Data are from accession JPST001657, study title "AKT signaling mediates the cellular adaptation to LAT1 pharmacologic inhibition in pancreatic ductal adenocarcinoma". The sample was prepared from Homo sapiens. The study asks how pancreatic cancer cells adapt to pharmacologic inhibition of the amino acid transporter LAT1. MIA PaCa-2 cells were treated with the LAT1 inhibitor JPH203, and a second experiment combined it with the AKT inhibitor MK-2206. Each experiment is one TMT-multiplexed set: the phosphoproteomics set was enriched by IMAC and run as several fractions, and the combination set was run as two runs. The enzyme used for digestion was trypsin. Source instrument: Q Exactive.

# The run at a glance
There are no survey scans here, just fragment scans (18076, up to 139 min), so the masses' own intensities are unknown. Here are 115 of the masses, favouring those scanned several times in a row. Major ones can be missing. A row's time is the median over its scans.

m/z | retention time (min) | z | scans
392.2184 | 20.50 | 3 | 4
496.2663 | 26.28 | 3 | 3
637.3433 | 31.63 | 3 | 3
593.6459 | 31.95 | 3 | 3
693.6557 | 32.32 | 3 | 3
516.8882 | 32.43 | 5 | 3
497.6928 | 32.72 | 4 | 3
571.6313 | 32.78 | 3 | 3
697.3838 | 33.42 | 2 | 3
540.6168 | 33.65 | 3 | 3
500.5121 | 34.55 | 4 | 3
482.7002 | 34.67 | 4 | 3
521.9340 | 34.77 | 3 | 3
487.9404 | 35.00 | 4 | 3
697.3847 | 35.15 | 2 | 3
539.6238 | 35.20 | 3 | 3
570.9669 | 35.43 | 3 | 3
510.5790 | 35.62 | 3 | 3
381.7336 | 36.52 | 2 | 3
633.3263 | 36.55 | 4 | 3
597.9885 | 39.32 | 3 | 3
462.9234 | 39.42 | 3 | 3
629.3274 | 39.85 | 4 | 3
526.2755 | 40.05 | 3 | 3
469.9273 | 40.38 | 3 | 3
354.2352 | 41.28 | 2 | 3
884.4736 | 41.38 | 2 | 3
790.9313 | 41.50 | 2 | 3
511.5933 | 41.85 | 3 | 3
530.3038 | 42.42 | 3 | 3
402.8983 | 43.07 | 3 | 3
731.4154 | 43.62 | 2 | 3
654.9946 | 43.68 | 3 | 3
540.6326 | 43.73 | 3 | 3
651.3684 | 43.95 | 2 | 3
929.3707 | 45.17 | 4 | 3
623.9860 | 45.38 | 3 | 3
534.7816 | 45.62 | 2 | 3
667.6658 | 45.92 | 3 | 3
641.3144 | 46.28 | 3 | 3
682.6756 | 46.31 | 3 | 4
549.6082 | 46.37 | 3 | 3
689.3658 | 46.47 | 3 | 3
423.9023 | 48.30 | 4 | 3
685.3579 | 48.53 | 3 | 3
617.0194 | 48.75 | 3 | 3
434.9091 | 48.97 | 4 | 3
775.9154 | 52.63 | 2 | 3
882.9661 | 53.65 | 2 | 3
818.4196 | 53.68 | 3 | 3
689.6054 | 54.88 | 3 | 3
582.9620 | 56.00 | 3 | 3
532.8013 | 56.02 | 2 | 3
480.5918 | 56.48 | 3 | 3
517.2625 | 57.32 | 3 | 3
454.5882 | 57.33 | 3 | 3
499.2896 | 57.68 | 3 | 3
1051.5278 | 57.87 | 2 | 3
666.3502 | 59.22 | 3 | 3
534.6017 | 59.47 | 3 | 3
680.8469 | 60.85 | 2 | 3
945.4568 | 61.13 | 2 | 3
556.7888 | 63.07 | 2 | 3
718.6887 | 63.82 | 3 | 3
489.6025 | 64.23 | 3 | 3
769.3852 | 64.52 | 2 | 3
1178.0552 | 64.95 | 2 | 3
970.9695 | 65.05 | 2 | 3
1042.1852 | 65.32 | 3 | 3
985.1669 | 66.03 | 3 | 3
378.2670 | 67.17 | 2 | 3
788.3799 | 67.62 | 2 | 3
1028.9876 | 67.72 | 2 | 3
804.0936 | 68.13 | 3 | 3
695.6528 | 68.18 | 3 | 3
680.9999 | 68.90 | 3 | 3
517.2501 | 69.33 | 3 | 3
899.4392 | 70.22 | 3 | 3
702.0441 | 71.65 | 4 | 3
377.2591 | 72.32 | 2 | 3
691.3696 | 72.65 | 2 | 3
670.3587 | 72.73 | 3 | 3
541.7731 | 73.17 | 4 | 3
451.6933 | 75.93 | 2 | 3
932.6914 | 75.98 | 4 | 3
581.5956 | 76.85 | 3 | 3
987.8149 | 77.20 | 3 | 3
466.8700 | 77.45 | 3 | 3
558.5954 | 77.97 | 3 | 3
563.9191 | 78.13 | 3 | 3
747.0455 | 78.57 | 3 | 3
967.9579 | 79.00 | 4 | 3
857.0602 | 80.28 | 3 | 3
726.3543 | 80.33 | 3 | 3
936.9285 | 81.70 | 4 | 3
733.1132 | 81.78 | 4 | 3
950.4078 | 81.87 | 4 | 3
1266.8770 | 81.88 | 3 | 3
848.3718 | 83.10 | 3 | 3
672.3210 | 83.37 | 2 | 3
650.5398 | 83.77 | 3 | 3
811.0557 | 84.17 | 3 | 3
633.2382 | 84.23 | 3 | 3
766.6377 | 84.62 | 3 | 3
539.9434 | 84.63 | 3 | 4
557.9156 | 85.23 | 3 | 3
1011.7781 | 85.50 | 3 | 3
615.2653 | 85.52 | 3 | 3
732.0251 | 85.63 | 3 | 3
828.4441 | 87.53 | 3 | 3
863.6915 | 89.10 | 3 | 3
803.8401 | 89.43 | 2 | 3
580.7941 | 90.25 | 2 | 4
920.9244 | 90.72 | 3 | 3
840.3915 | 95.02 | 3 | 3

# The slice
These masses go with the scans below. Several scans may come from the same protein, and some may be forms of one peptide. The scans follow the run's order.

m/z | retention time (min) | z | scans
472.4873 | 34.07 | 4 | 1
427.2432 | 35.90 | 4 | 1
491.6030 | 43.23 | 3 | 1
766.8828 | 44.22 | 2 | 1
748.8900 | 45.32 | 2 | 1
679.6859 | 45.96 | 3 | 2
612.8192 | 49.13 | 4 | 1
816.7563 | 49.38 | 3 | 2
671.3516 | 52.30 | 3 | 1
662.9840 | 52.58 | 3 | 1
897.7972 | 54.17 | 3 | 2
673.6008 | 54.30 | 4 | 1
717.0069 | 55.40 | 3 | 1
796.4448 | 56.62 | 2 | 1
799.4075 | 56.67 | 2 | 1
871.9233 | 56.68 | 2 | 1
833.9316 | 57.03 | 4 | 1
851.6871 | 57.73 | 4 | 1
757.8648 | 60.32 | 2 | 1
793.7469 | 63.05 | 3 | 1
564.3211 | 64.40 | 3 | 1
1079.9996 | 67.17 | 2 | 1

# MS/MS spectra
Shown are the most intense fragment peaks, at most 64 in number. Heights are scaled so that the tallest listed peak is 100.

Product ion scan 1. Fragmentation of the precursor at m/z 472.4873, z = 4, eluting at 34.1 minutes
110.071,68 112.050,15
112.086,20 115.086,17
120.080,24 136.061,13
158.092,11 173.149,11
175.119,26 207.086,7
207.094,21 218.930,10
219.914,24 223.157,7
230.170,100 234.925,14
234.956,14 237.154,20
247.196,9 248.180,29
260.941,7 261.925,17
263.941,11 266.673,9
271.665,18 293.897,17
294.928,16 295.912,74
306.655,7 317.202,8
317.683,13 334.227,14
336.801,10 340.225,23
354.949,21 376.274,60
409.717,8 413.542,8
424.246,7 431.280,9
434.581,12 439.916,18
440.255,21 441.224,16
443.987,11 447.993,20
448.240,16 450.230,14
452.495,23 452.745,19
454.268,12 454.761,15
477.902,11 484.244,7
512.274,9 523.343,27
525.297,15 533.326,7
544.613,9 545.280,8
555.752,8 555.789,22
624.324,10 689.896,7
Fragment matches:
imm. H: 110.071
imm. R-NH3: 112.086
imm. F: 120.080
intact tag: 230.170
b2++: 237.154
b3-H3PO4++: 271.665
b1+: 317.202
y3++: 340.225
y1+: 376.274
b6-H3PO4++: 441.224
prec-H3PO4++++: 447.993
prec-H3PO4++++ M+1: 448.240
y5++: 454.761
y6++: 512.274
y2+: 523.343
y7++: 555.789
y8++: 624.324
Sequence: [TMT6plex]-SRS[Phospho]HSDNDRFK[TMT6plex], 95%

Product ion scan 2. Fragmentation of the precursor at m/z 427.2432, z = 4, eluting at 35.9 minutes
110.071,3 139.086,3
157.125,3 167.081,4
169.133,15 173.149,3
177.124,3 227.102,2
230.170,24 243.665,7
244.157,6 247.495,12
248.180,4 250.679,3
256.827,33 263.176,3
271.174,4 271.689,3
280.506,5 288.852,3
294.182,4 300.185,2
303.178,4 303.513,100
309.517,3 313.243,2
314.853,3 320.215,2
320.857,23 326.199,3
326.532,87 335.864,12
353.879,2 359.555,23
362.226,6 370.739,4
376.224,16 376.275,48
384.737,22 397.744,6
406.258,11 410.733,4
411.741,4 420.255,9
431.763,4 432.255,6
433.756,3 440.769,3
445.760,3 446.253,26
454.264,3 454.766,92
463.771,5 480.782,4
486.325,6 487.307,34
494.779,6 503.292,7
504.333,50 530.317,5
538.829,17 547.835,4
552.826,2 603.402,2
Fragment matches:
int. PE: 227.102
intact tag: 230.170
y2-NH3++: 244.157
b4+++: 256.827
b2-NH3++: 263.176
b2++: 271.689
b5+++: 280.506
b3++: 320.215
b4-NH3++: 376.224
y1+: 376.275
b4++: 384.737
b5-NH3++: 411.741
b5++: 420.255
b6-H3PO4++: 454.766
y2-H2O+: 486.325
y2-NH3+: 487.307
b7-H3PO4++: 503.292
y2+: 504.333
b8-H3PO4++: 552.826
y3+: 603.402
Sequence: [TMT6plex]-RRPEAS[Phospho]PVQK[TMT6plex], 99%

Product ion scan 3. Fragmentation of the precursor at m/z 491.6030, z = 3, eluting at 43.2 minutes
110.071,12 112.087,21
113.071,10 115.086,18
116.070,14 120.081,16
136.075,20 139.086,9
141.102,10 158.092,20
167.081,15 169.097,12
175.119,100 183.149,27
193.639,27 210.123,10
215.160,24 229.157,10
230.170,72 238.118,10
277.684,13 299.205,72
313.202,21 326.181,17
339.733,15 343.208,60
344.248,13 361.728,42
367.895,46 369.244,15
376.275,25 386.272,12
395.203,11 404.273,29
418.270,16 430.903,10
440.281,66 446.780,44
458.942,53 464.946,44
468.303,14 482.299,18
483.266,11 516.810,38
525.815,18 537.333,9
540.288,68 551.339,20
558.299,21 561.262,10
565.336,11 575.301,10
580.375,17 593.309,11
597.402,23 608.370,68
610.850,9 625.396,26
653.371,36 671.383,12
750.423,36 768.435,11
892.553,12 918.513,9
Fragment matches:
imm. R-NH3: 112.087
int. AP-CO: 141.102
y1-NH3+: 158.092
int. AP: 169.097
y1+: 175.119
b1++: 193.639
b2++: 229.157
intact tag: 230.170
b3++: 277.684
b4++: 313.202
y3-NH3+: 326.181
y3+: 343.208
b5++: 361.728
b1+: 386.272
b6++: 418.270
b2-NH3+: 440.281
b7++: 446.780
prec-H3PO4+++: 458.942
b8++: 482.299
y5-H3PO4+: 483.266
b9-H3PO4++: 516.810
b3-NH3+: 537.333
y6-H3PO4+: 540.288
b10-H3PO4++: 565.336
a4+: 597.402
b4-NH3+: 608.370
b4+: 625.396
y7-H3PO4+: 653.371
y8-H3PO4+: 750.423
b7+: 892.553
y10-H3PO4+: 918.513
Sequence: [TMT6plex]-RAPAPLGAS[Phospho]PAR, 99%

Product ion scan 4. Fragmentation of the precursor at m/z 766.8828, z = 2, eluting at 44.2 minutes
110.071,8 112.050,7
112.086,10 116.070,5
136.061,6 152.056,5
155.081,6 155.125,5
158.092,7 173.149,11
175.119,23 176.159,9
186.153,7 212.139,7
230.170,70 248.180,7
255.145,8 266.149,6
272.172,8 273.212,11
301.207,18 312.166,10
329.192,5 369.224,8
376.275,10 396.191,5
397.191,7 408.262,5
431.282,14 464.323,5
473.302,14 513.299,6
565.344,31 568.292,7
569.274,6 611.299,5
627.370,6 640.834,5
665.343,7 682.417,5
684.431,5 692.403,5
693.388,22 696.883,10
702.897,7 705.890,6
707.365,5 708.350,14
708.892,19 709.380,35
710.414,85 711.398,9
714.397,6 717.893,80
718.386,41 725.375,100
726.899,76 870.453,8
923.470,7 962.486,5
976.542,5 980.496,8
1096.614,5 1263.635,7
Fragment matches:
imm. R-NH3: 112.086
y1-NH3+: 158.092
y1+: 175.119
intact tag: 230.170
y2-NH3+: 255.145
int. PPA: 266.149
y2+: 272.172
y3-NH3+: 312.166
y3+: 329.192
int. PPAM: 397.191
b2+: 473.302
b3-NH3+: 513.299
y6-NH3+: 611.299
b4+: 627.370
y7-NH3+: 708.350
b5-H3PO4+: 710.414
prec-H3PO4++: 717.893
y7+: 725.375
y10-H3PO4+: 962.486
Sequence: [TMT6plex]-SRGPT[Phospho]PPAMGPR, 98%

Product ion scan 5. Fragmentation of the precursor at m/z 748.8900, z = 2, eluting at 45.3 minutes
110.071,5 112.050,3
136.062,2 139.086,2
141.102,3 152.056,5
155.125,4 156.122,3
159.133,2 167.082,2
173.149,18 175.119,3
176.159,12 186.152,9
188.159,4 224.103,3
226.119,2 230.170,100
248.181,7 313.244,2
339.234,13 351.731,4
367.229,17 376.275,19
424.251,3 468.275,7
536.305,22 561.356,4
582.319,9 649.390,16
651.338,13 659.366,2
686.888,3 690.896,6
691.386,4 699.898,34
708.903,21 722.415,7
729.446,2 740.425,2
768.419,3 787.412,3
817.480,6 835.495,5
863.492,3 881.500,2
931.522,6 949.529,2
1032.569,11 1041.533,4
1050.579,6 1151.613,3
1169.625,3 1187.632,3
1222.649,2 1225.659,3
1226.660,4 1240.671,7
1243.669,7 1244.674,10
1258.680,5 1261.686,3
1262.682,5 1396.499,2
Fragment matches:
imm. H: 110.071
intact tag: 230.170
a1+: 339.234
b1+: 367.229
y1+: 376.275
b2+: 468.275
y2+: 536.305
b3+: 582.319
y3+: 649.390
b4-H3PO4+: 651.338
prec-H3PO4++: 699.898
y5-H3PO4+: 817.480
b6-H3PO4+: 863.492
y6-H3PO4+: 931.522
y7-H3PO4+: 1032.569
Sequence: [TMT6plex]-HTNS[Phospho]VIC[Carbamidomethyl]K[TMT6plex], 99%

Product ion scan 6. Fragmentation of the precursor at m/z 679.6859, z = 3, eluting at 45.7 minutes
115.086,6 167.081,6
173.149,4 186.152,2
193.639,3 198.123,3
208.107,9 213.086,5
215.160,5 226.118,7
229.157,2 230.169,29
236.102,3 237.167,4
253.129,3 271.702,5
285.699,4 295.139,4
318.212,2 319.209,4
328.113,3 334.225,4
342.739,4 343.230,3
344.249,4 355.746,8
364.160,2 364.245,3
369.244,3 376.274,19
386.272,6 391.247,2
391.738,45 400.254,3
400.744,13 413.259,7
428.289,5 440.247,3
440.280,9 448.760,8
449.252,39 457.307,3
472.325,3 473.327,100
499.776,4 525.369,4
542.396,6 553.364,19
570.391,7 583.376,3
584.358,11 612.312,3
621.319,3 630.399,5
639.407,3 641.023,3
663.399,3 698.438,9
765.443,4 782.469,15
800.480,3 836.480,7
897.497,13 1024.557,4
Fragment matches: none made
Sequence: unknown

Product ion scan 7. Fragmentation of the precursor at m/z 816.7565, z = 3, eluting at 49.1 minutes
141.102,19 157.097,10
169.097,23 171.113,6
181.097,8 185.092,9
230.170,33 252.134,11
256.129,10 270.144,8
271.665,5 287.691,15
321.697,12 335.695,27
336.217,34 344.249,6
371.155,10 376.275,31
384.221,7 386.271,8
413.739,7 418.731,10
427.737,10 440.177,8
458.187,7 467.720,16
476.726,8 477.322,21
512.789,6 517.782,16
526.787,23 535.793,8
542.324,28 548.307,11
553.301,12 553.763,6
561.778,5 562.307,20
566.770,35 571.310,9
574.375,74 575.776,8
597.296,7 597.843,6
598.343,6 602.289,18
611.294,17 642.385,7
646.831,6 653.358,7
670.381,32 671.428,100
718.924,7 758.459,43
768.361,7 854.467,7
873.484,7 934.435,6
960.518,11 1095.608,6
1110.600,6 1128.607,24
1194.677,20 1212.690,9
Fragment matches:
int. PA-CO: 141.102
int. PS-CO: 157.097
int. PA: 169.097
int. AV: 171.113
int. PS: 185.092
intact tag: 230.170
int. PTA-H2O: 252.134
int. PAS: 256.129
int. PTA: 270.144
b3-H3PO4++: 271.665
y3++: 287.691
b4-H3PO4++: 335.695
y4++: 336.217
int. PASD: 371.155
y1+: 376.275
b5-H3PO4++: 384.221
b1+: 386.271
b6-H3PO4++: 427.737
int. PASDS: 458.187
b6-H2O++: 467.720
b6++: 476.726
y2+: 477.322
b8-H3PO4++: 526.787
b3-H3PO4+: 542.324
b9-H3PO4++: 562.307
b8-H2O++: 566.770
y3+: 574.375
b8++: 575.776
b9-H2O++: 602.289
b9++: 611.294
b4-H3PO4+: 670.381
y4+: 671.428
y5+: 758.459
b4+: 768.361
b6-H3PO4+: 854.467
y6+: 873.484
b6-H2O+: 934.435
y7+: 960.518
y9-H2O+: 1110.600
y9+: 1128.607
Sequence: [TMT6plex]-RSS[Phospho]QPSPTAVPASDSPPTK[TMT6plex], 50%; alternatively [TMT6plex]-RS[Phospho]SQPSPTAVPASDSPPTK[TMT6plex], 45%
The peaks do not settle the modification site.

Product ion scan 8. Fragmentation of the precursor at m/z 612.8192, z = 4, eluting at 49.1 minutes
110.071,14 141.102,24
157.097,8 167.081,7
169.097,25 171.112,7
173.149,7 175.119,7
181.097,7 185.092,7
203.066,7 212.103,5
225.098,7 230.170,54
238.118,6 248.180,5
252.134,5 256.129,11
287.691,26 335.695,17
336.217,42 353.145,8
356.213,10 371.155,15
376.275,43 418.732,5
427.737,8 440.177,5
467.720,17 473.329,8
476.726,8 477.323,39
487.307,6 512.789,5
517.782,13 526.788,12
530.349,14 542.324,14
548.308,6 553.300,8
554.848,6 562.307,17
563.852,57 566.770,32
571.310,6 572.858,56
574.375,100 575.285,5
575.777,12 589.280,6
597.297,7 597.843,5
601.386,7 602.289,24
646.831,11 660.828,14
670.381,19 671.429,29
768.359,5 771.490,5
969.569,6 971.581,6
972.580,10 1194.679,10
Fragment matches:
int. PA-CO: 141.102
int. PS-CO: 157.097
int. PS-H2O: 167.081
int. PA: 169.097
int. AV: 171.112
int. PS: 185.092
int. SD: 203.066
intact tag: 230.170
int. PAS-H2O: 238.118
int. PAS: 256.129
y3++: 287.691
b4-H3PO4++: 335.695
y4++: 336.217
int. PASD: 371.155
y1+: 376.275
b6-H3PO4++: 427.737
b6-H2O++: 467.720
b6++: 476.726
y2+: 477.323
b8-H3PO4++: 526.788
b3-H3PO4+: 542.324
int. PSPTAV: 553.300
b9-H3PO4++: 562.307
b8-H2O++: 566.770
y3+: 574.375
b8++: 575.777
b9-H2O++: 602.289
b10++: 660.828
b4-H3PO4+: 670.381
y4+: 671.429
b4+: 768.359
Sequence: [TMT6plex]-RSS[Phospho]QPSPTAVPASDSPPTK[TMT6plex], 50%; alternatively [TMT6plex]-RS[Phospho]SQPSPTAVPASDSPPTK[TMT6plex], 50%
The peaks do not settle the modification site.

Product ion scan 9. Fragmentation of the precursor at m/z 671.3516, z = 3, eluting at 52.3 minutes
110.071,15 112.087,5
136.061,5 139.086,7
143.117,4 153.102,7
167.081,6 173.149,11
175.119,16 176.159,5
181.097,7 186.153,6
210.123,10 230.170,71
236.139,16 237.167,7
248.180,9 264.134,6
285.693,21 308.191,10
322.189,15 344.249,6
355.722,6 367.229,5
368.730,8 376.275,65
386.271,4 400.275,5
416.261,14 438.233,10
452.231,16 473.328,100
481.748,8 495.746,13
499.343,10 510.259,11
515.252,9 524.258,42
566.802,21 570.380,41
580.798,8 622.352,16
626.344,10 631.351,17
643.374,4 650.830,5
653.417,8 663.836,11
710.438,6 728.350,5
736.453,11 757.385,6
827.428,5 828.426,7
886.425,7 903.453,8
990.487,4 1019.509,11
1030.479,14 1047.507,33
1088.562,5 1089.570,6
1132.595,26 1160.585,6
Fragment matches:
imm. R-NH3: 112.087
intact tag: 230.170
y2++: 237.167
y3++: 285.693
b3++: 322.189
y1+: 376.275
b1+: 386.271
b5++: 452.231
y2+: 473.328
b6++: 495.746
b7-H2O++: 515.252
b7++: 524.258
y3+: 570.380
b8++: 580.798
b3-NH3+: 626.344
b3+: 643.374
y4-H3PO4+: 653.417
b4-NH3+: 757.385
b5-NH3+: 886.425
b5+: 903.453
b6+: 990.487
a7+: 1019.509
b7-NH3+: 1030.479
b7+: 1047.507
a8+: 1132.595
b8+: 1160.585
Sequence: [TMT6plex]-RQEMESGITT[Phospho]PPK[TMT6plex], 85%; alternatively [TMT6plex]-RQEMESGIT[Phospho]TPPK[TMT6plex], 5%
The peaks do not settle the modification site.

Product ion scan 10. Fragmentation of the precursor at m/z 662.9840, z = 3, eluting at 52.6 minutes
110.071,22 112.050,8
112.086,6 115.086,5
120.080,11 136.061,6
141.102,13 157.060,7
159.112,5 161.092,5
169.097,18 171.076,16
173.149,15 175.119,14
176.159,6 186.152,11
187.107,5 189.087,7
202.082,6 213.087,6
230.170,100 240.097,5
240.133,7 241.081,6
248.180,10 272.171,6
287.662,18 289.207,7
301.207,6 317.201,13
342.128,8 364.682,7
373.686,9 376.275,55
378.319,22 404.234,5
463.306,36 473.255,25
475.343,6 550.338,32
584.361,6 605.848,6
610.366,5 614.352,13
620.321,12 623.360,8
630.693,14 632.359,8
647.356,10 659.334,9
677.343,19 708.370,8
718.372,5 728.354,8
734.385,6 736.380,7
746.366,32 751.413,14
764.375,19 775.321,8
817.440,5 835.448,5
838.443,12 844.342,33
Fragment matches:
imm. F: 120.080
intact tag: 230.170
a1+: 289.207
b1+: 317.201
y1+: 376.275
b2+: 404.234
y2+: 463.306
b3-H3PO4+: 473.255
y3+: 550.338
b4-H3PO4+: 620.321
y4-NH3+: 647.356
b5-H3PO4+: 677.343
y5-NH3+: 734.385
y5+: 751.413
b6-H3PO4+: 764.375
b5+: 775.321
y6+: 838.443
b6-H2O+: 844.342
Sequence: [TMT6plex]-SSS[Phospho]FGSVSTSSNSSK[TMT6plex], 95%

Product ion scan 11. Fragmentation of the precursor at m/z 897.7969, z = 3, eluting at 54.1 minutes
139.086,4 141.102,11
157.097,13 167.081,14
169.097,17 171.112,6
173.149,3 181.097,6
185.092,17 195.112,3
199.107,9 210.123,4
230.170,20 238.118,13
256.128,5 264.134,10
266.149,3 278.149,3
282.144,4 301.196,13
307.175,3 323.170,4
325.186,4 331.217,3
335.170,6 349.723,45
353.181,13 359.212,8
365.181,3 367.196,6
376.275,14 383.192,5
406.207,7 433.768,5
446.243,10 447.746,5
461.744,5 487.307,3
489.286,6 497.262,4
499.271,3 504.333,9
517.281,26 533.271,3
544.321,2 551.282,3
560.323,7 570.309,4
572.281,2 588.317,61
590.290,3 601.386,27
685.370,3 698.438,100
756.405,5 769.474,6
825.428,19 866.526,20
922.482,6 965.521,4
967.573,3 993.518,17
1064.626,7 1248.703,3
Fragment matches:
int. AP-CO: 141.102
int. PS-CO: 157.097
int. PS-H2O: 167.081
int. AP: 169.097
int. PT-CO: 171.112
int. PT-H2O: 181.097
int. PS: 185.092
int. PP: 195.112
int. PT: 199.107
intact tag: 230.170
int. APS-H2O: 238.118
int. APS: 256.128
int. PSP-H2O: 264.134
int. PAP: 266.149
int. PSP: 282.144
y3++: 301.196
int. PPQ: 323.170
a1+: 331.217
y4++: 349.723
int. PAPS: 353.181
b1+: 359.212
int. PTPA: 367.196
y1+: 376.275
int. PSPT: 383.192
y6++: 433.768
b2+: 446.243
y2-NH3+: 487.307
a3+: 489.286
b3-H2O+: 499.271
y2+: 504.333
b3+: 517.281
int. PAPSPT: 551.282
a4+: 560.323
b4-H2O+: 570.309
b4+: 588.317
y3+: 601.386
b5+: 685.370
y4+: 698.438
b6+: 756.405
y5+: 769.474
b7-H3PO4+: 825.428
y6+: 866.526
b8-H3PO4+: 922.482
y7+: 967.573
b9-H3PO4+: 993.518
y8+: 1064.626
y10+: 1248.703
Sequence: [TMT6plex]-ESAAPAS[Phospho]PAPSPAPSPTPAPPQK[TMT6plex], 99%

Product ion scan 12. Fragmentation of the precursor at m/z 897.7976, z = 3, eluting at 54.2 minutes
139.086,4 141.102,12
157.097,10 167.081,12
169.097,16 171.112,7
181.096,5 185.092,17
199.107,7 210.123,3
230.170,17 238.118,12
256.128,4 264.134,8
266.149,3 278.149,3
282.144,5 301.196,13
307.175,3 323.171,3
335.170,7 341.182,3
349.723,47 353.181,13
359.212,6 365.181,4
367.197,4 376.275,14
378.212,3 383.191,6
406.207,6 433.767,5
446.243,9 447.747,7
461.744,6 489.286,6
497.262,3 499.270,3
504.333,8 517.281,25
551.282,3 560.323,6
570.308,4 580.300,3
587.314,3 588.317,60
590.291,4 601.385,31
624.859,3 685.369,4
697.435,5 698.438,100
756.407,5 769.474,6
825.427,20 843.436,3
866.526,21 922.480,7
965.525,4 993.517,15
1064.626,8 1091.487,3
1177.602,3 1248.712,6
The same precursor as scan 11 and at about the same time. The peaks in common include scan 11's y3++, y4+, y4++, y5+, y6+, y6++, y8+ and y10+.
Fragment matches:
int. AP-CO: 141.102
int. PS-CO: 157.097
int. PS-H2O: 167.081
int. AP: 169.097
int. PT-CO: 171.112
int. PT-H2O: 181.096
int. PS: 185.092
int. PT: 199.107
intact tag: 230.170
int. APS-H2O: 238.118
int. APS: 256.128
int. PSP-H2O: 264.134
int. PAP: 266.149
int. PSP: 282.144
y3++: 301.196
int. PPQ: 323.171
y4++: 349.723
int. PAPS: 353.181
b1+: 359.212
int. PTPA: 367.197
y1+: 376.275
int. PSPT: 383.191
y6++: 433.767
b2+: 446.243
a3+: 489.286
b3-H2O+: 499.270
y2+: 504.333
b3+: 517.281
int. PAPSPT: 551.282
a4+: 560.323
b4-H2O+: 570.308
b4+: 588.317
y3+: 601.385
y10++: 624.859
b5+: 685.369
y4+: 698.438
b6+: 756.407
y5+: 769.474
b7-H3PO4+: 825.427
y6+: 866.526
b8-H3PO4+: 922.480
b9-H3PO4+: 993.517
y8+: 1064.626
b9+: 1091.487
b11-H3PO4+: 1177.602
y10+: 1248.712
Sequence: [TMT6plex]-ESAAPAS[Phospho]PAPSPAPSPTPAPPQK[TMT6plex], 98%

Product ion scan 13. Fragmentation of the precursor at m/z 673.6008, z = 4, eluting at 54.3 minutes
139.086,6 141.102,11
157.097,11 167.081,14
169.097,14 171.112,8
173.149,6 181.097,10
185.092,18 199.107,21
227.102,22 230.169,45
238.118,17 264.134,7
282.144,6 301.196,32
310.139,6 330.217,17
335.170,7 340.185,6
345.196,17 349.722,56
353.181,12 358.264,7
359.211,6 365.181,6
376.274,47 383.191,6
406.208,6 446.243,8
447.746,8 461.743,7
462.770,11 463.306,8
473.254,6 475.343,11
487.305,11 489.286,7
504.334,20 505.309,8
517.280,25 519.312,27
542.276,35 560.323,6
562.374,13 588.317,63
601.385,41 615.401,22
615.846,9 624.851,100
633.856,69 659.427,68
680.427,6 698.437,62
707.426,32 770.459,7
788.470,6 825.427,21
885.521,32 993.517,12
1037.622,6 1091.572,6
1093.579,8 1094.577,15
Same neutral mass as scan 12, in a different charge state and at about the same time. Recurring here: scan 12's b3+, b4+, y1+, y2+, y3+, y3++, y4+ and y4++.
Fragment matches:
int. AP-CO: 141.102
int. PS-CO: 157.097
int. PS-H2O: 167.081
int. AP: 169.097
int. PT-CO: 171.112
int. PT-H2O: 181.097
int. PS: 185.092
int. PT: 199.107
intact tag: 230.169
int. PSP-H2O: 264.134
int. PSP: 282.144
y3++: 301.196
y4++: 349.722
int. PAPS: 353.181
y1-H2O+: 358.264
b1+: 359.211
y1+: 376.274
int. PSPT: 383.191
b2+: 446.243
y2-NH3+: 487.305
a3+: 489.286
y2+: 504.334
b3+: 517.280
a4+: 560.323
b4+: 588.317
y3+: 601.385
y4-H2O+: 680.427
y4+: 698.437
b7-H3PO4+: 825.427
b9-H3PO4+: 993.517
Sequence: [TMT6plex]-ESAAPAS[Phospho]PAPSPAPSPTPAPPQK[TMT6plex], 95%

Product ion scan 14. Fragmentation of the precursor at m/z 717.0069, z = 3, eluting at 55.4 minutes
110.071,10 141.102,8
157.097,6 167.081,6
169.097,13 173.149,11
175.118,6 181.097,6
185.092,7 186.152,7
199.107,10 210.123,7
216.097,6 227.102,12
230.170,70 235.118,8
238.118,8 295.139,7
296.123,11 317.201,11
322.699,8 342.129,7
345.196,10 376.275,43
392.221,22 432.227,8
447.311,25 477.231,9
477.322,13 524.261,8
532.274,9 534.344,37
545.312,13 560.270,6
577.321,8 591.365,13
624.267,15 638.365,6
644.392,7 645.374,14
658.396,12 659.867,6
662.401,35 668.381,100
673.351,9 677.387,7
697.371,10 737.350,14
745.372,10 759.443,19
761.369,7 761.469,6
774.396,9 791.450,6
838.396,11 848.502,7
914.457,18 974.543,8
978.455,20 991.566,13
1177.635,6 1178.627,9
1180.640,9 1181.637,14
Fragment matches:
intact tag: 230.170
b1+: 317.201
y4-H2O++: 322.699
y1+: 376.275
y2+: 477.322
y3+: 591.365
y4-H2O+: 644.392
y4-NH3+: 645.374
y4+: 662.401
b5-H3PO4+: 745.372
y7+: 974.543
Sequence: [TMT6plex]-SMS[Phospho]LDM[Oxidation]GQPSQANTK[TMT6plex], 55%; alternatively [TMT6plex]-SM[Oxidation]S[Phospho]LDMGQPSQANTK[TMT6plex], 40%
The peaks do not settle the modification site.

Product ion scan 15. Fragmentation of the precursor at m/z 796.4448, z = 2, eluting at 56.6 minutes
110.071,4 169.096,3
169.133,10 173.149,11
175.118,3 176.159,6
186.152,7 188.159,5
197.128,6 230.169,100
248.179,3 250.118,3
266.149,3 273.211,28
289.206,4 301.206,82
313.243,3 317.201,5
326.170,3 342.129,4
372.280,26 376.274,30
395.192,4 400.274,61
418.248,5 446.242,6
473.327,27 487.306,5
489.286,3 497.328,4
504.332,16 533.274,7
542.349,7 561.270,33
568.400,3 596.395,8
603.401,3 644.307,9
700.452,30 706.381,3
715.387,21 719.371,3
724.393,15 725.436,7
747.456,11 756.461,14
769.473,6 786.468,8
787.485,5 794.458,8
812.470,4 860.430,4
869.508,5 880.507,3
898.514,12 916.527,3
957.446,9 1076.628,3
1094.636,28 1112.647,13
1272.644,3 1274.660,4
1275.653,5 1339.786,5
Fragment matches:
int. VP-CO: 169.133
int. VP: 197.128
intact tag: 230.169
a1+: 273.211
b1+: 301.206
int. PVE: 326.170
a2+: 372.280
y1+: 376.274
b2+: 400.274
y2-NH3+: 487.306
b3+: 497.328
y2+: 504.332
a4+: 568.400
b4+: 596.395
y3+: 603.401
y4+: 700.452
b5+: 725.436
prec-H3PO4++: 747.456
y5-H3PO4+: 769.473
b6-H3PO4+: 794.458
y6-H3PO4+: 898.514
y8-H3PO4+: 1094.636
y9-NH3+: 1274.660
y9-NH3+ M+1: 1275.653
Sequence: [TMT6plex]-AVPVES[Phospho]PVQK[TMT6plex], 99%

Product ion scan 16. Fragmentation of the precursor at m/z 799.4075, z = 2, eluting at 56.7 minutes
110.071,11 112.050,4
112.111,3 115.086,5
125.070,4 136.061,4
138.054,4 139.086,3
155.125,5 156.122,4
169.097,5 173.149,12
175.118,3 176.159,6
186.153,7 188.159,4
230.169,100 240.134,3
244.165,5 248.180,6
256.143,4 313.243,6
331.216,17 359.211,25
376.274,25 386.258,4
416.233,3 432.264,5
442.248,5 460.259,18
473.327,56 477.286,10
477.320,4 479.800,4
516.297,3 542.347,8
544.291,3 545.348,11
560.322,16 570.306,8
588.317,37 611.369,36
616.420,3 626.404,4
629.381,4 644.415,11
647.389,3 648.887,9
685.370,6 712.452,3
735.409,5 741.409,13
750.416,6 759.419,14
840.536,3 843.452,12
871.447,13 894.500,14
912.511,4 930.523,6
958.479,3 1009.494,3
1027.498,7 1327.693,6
Fragment matches:
intact tag: 230.169
a1+: 331.216
b1+: 359.211
y1+: 376.274
a2+: 432.264
b2-H2O+: 442.248
b2+: 460.259
y2+: 473.327
y3-H3PO4+: 542.347
a3+: 560.322
b3-H2O+: 570.306
b3+: 588.317
y4-H3PO4+: 629.381
b4+: 685.370
prec-H3PO4++: 750.416
a5+: 843.452
b5+: 871.447
y6-H3PO4+: 912.511
b6+: 958.479
b7-H3PO4+: 1027.498
Sequence: [TMT6plex]-ETQPWSS[Phospho]PK[TMT6plex], 99%

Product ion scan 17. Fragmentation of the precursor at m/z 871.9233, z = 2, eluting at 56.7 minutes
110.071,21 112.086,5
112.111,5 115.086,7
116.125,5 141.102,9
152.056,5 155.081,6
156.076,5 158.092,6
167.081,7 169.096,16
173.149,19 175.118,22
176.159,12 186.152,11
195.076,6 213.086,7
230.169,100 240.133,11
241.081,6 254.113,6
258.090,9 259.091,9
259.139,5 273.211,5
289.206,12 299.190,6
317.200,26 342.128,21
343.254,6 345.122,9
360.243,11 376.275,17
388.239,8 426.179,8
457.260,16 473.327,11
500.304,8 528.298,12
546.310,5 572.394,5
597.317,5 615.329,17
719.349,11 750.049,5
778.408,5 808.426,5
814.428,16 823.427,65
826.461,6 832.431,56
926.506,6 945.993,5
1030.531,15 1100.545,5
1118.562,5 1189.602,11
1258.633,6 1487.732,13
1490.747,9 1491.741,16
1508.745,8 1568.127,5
Fragment matches:
imm. R-NH3: 112.086
y1-NH3+: 158.092
y1+: 175.118
intact tag: 230.169
y2-NH3+: 259.139
a1+: 289.206
b1+: 317.200
int. PC[Carbamidomethyl]S: 345.122
a2+: 360.243
b2+: 388.239
b3-H2O+: 457.260
b4-H2O+: 528.298
b4+: 546.310
b5-H3PO4+: 615.329
y6+: 719.349
b8-H3PO4+: 926.506
y9+: 1030.531
Sequence: [TMT6plex]-SASAS[Phospho]PLTPC[Carbamidomethyl]SVTR, 70%; alternatively [TMT6plex]-SAS[Phospho]ASPLTPC[Carbamidomethyl]SVTR, 15%
The peaks do not settle the modification site.

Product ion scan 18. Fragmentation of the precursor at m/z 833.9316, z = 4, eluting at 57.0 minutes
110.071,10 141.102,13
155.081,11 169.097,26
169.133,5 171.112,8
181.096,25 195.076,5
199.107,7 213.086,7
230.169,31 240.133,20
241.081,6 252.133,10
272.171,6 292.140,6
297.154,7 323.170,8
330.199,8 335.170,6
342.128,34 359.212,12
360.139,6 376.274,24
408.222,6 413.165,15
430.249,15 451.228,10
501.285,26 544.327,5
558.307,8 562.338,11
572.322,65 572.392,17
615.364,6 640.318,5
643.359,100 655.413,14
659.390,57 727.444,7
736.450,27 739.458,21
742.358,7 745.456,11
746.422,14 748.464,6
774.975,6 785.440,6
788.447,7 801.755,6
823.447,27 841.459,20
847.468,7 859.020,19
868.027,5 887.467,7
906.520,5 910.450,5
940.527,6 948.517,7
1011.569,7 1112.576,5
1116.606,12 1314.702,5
Fragment matches:
imm. H: 110.071
int. AP-CO: 141.102
int. PG: 155.081
int. AP: 169.097
int. VA: 171.112
int. PT-H2O: 181.096
int. PT: 199.107
intact tag: 230.169
int. AAP: 240.133
int. PGP: 252.133
int. PGH: 292.140
int. PAQ: 297.154
int. APGP: 323.170
y4++: 330.199
b1+: 359.212
y1+: 376.274
b2+: 430.249
int. PGPAQ: 451.228
b3+: 501.285
y3-H2O+: 544.327
y3+: 562.338
b4+: 572.322
a5+: 615.364
b5+: 643.359
y4+: 659.390
y20+++: 742.358
y5+: 746.422
b7-H2O+: 823.447
b7+: 841.459
y6+: 847.468
y16-H3PO4++: 887.467
b8+: 940.527
y7+: 948.517
b9+: 1011.569
y21-H3PO4++: 1112.576
y9+: 1116.606
y11+: 1314.702
Sequence: [TMT6plex]-EAAAAPTVAPGPAQPGHVS[Phospho]PTPATTSPGEK[TMT6plex], 90%; alternatively [TMT6plex]-EAAAAPTVAPGPAQPGHVSPT[Phospho]PATTSPGEK[TMT6plex], 10%
The peaks do not settle the modification site.

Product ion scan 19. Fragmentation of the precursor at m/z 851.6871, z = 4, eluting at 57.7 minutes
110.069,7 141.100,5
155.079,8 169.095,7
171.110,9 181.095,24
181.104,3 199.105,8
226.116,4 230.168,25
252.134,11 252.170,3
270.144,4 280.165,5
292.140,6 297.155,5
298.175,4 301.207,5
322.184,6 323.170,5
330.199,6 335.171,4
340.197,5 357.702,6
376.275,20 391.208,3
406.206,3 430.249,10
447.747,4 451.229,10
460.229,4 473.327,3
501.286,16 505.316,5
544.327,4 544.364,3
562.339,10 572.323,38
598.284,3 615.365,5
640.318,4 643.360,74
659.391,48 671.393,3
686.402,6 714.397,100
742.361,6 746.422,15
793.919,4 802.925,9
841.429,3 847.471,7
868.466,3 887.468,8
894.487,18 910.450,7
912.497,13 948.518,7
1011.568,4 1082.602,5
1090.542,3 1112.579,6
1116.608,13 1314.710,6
Compared with scan 18, the neutral mass is about 71.02 Da heavier. Shared peaks include scan 18's y4+, y4++, y5+, y6+, y7+, y9+, y11+ and y20+++. Shifted by that mass: scan 18's b4+ to 643.360 (b5+ here), b5+ to 714.397 (b6+ here), b7+ to 912.497 (b8+ here), b8+ to 1011.568 (b9+ here), b9+ to 1082.602 (b10+ here).
Fragment matches:
imm. H: 110.069
int. AP-CO: 141.100
int. AP: 169.095
int. VA: 171.110
int. PT-H2O: 181.095
int. PT: 199.105
int. QP: 226.116
intact tag: 230.168
int. PGP: 252.134
int. APT: 270.144
int. PTV-H2O: 280.165
int. PGH: 292.140
int. PAQ: 297.155
int. PTV: 298.175
b1+: 301.207
int. APGP: 323.170
y4++: 330.199
y1+: 376.275
int. PGHV: 391.208
b2+: 430.249
int. PGPAQ: 451.229
b3+: 501.286
y2+: 505.316
y3-H2O+: 544.327
y3+: 562.339
b4+: 572.323
a5+: 615.365
b5+: 643.360
y4+: 659.391
a6+: 686.402
b6+: 714.397
y20+++: 742.361
y5+: 746.422
y6+: 847.471
y16-H3PO4++: 887.468
b8-H2O+: 894.487
b8+: 912.497
y7+: 948.518
b9+: 1011.568
b10+: 1082.602
y21-H3PO4++: 1112.579
y9+: 1116.608
y11+: 1314.710
Sequence: [TMT6plex]-AEAAAAPTVAPGPAQPGHVS[Phospho]PTPATTSPGEK[TMT6plex], 95%; alternatively [TMT6plex]-AEAAAAPTVAPGPAQPGHVSPT[Phospho]PATTSPGEK[TMT6plex], 5%
The peaks do not settle the modification site.

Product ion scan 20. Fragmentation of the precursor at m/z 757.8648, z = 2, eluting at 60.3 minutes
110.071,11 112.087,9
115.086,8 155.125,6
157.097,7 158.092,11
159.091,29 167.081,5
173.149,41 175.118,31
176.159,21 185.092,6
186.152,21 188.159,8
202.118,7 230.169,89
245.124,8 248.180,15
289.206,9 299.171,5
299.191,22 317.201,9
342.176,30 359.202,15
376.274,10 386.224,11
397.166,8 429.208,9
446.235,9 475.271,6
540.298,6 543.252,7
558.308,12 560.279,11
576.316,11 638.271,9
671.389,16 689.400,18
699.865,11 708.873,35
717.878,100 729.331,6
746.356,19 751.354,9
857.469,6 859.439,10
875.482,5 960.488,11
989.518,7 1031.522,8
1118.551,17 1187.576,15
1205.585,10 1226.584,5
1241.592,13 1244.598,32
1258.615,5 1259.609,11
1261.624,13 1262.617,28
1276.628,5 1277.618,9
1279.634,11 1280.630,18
Fragment matches:
imm. R-NH3: 112.087
y1-NH3+: 158.092
imm. W: 159.091
y1+: 175.118
intact tag: 230.169
y2-NH3+: 245.124
y3-NH3+: 342.176
y3+: 359.202
b2-H3PO4+: 386.224
b1+: 397.166
y4-NH3+: 429.208
y4+: 446.235
y5-NH3+: 543.252
b4-H3PO4+: 558.308
y5+: 560.279
b4-H2O+: 638.271
b5-H3PO4+: 671.389
prec-H3PO4++: 708.873
y6-NH3+: 729.331
y6+: 746.356
b5-H2O+: 751.354
b6-H3PO4+: 857.469
y7+: 859.439
y8+: 960.488
y9+: 1031.522
y10+: 1118.551
Sequence: [TMT6plex]-S[Phospho]SATLWNSPSR, 98%

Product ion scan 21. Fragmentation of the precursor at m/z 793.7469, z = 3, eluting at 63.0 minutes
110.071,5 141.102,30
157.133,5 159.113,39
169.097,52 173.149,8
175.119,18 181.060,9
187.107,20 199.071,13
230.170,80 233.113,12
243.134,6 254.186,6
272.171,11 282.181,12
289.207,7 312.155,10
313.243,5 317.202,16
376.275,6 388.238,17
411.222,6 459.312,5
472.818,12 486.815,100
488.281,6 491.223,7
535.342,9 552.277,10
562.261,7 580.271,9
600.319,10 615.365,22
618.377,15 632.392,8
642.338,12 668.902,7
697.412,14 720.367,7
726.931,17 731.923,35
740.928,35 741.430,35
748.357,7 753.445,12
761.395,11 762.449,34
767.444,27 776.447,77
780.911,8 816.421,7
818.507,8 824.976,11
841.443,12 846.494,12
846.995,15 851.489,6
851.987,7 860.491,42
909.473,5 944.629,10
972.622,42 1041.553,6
Fragment matches:
int. AP-CO: 141.102
int. SV-CO: 159.113
int. AP: 169.097
int. SV: 187.107
intact tag: 230.170
y2+: 233.113
int. IE: 243.134
int. PAI: 282.181
a1+: 289.207
b1+: 317.202
b2+: 388.238
int. PAIE: 411.222
a3+: 459.312
b5++: 486.815
b6++: 535.342
b4+: 615.365
b8-H3PO4++: 618.377
b9-H3PO4++: 668.902
b10-H3PO4++: 697.412
b11-H3PO4++: 740.928
b11-H3PO4++ M+1: 741.430
b12-H3PO4++: 776.447
b11-H2O++: 780.911
b13-H3PO4++: 824.976
b14-H3PO4++: 860.491
b14++: 909.473
a5+: 944.629
b5+: 972.622
Sequence: [TMT6plex]-SAVQK[TMT6plex]PPS[Phospho]TGSAPAIESVD, 95%

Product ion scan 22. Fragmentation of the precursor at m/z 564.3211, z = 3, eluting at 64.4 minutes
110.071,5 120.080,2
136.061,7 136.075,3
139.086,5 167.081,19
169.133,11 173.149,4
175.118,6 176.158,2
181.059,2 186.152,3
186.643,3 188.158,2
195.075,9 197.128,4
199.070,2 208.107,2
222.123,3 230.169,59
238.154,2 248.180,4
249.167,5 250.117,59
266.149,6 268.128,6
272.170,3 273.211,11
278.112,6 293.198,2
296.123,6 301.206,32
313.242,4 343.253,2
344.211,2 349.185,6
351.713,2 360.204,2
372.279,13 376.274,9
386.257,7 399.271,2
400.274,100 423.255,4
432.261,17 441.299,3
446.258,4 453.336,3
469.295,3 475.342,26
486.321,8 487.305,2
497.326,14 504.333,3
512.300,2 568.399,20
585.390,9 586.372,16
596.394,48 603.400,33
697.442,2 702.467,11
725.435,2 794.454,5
Against scan 15, the neutral mass is about 99.07 Da heavier. The peaks in common include scan 15's b1+, b2+, b3+, b4+ and b5+. Moved by the same mass: that scan's y1+ to 475.342 (y2+ here), y2+ to 603.400 (y3+ here), y3+ to 702.467 (y4+ here).
Fragment matches:
int. VP-CO: 169.133
int. VP: 197.128
intact tag: 230.169
a1+: 273.211
b1+: 301.206
a2+: 372.279
b2+: 400.274
y2+: 475.342
int. QK[TMT6plex]: 486.321
b3+: 497.326
a4+: 568.399
y3-H2O+: 585.390
y3-NH3+: 586.372
b4+: 596.394
y3+: 603.400
a5+: 697.442
y4+: 702.467
b5+: 725.435
b6-H3PO4+: 794.454
Sequence: [TMT6plex]-AVPVES[Phospho]PVQK[TMT6plex]V, 99%

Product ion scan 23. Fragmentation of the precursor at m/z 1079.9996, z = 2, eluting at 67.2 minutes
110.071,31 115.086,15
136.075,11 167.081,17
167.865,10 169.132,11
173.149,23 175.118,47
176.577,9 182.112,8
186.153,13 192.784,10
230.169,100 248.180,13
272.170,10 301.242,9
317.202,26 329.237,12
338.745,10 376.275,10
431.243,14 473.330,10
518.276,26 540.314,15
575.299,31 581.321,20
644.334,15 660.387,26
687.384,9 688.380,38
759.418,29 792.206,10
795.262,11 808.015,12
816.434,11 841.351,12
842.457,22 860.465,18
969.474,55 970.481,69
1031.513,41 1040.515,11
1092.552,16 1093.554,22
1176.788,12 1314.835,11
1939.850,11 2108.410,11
Fragment matches:
imm. Y: 136.075
y1+: 175.118
intact tag: 230.169
b1+: 317.202
b2+: 431.243
b3+: 518.276
b4+: 575.299
y6+: 644.334
a5+: 660.387
b5+: 688.380
b6+: 759.418
b7-H2O+: 842.457
b7+: 860.465
y9+: 969.474
b9-H3PO4+: 1092.552
b9-H3PO4+ M+1: 1093.554
Sequence: [TMT6plex]-SNSGLATYS[Phospho]PPMGPVSER, 90%

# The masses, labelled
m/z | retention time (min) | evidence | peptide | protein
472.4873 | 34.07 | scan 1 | [TMT6plex]-SRS[Phospho]HSDNDRFK[TMT6plex] | SRSF10
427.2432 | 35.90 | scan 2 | [TMT6plex]-RRPEAS[Phospho]PVQK[TMT6plex] | MAP7D1
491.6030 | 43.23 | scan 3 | [TMT6plex]-RAPAPLGAS[Phospho]PAR | ZXDC
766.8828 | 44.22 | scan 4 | [TMT6plex]-SRGPT[Phospho]PPAMGPR | MAP7D1
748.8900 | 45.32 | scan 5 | [TMT6plex]-HTNS[Phospho]VIC[Carbamidomethyl]K[TMT6plex] | SPRY4
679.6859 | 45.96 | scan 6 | no label | -
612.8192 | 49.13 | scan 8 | [TMT6plex]-RSS[Phospho]QPSPTAVPASDSPPTK[TMT6plex] (site uncertain) | MAP7D1
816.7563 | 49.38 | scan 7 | [TMT6plex]-RSS[Phospho]QPSPTAVPASDSPPTK[TMT6plex] (site uncertain) | MAP7D1
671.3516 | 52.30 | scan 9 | [TMT6plex]-RQEMESGITT[Phospho]PPK[TMT6plex] (site uncertain) | NF1
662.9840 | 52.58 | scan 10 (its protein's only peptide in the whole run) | [TMT6plex]-SSS[Phospho]FGSVSTSSNSSK[TMT6plex] | SNX16 (rests on one peptide)
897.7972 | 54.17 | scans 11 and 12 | [TMT6plex]-ESAAPAS[Phospho]PAPSPAPSPTPAPPQK[TMT6plex] | MAP7D1
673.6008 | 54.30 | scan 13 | [TMT6plex]-ESAAPAS[Phospho]PAPSPAPSPTPAPPQK[TMT6plex] | MAP7D1
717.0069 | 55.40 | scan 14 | [TMT6plex]-SMS[Phospho]LDM[Oxidation]GQPSQANTK[TMT6plex] (site uncertain) | NF1
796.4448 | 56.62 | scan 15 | [TMT6plex]-AVPVES[Phospho]PVQK[TMT6plex] | SLC35B2
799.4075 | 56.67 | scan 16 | [TMT6plex]-ETQPWSS[Phospho]PK[TMT6plex] | NF1
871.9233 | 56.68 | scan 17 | [TMT6plex]-SASAS[Phospho]PLTPC[Carbamidomethyl]SVTR (site uncertain) | MAP7D1
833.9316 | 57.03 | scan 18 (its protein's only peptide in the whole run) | [TMT6plex]-EAAAAPTVAPGPAQPGHVS[Phospho]PTPATTSPGEK[TMT6plex] (site uncertain) | NUMBL (rests on one peptide)
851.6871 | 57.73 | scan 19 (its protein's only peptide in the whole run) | [TMT6plex]-AEAAAAPTVAPGPAQPGHVS[Phospho]PTPATTSPGEK[TMT6plex] (site uncertain) | NUMBL (rests on one peptide)
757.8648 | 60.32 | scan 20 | [TMT6plex]-S[Phospho]SATLWNSPSR | MAP7D1
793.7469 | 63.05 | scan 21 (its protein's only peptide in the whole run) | [TMT6plex]-SAVQK[TMT6plex]PPS[Phospho]TGSAPAIESVD | TXLNG (rests on one peptide)
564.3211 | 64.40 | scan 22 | [TMT6plex]-AVPVES[Phospho]PVQK[TMT6plex]V | SLC35B2
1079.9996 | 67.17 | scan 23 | [TMT6plex]-SNSGLATYS[Phospho]PPMGPVSER | NF1

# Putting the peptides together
- Scans 2, 4, 7, 8, 11, 12, 13, 17 and 20: 6 peptides of MAP7 domain-containing protein 1 (MAP7D1, Q3KQU3). These scans cover residues 93-104, 111-129, 273-283, 364-377, 405-414 and 538-560 of its 841 residues.
- Scans 9, 14, 16 and 23: 4 peptides of Neurofibromin (NF1, P21359). These scans cover residues 856-873, 2490-2498, 2521-2535 and 2556-2568 of its 2839 residues.
- Scans 15 and 22: 2 peptides of Adenosine 3'-phospho 5'-phosphosulfate transporter 1 (SLC35B2, Q8TB61). These scans cover residues 422-432 of its 432 residues.
- Scans 18 and 19: 2 peptides of Numb-like protein (NUMBL, Q9Y6R0). These scans cover residues 244-274 of its 609 residues.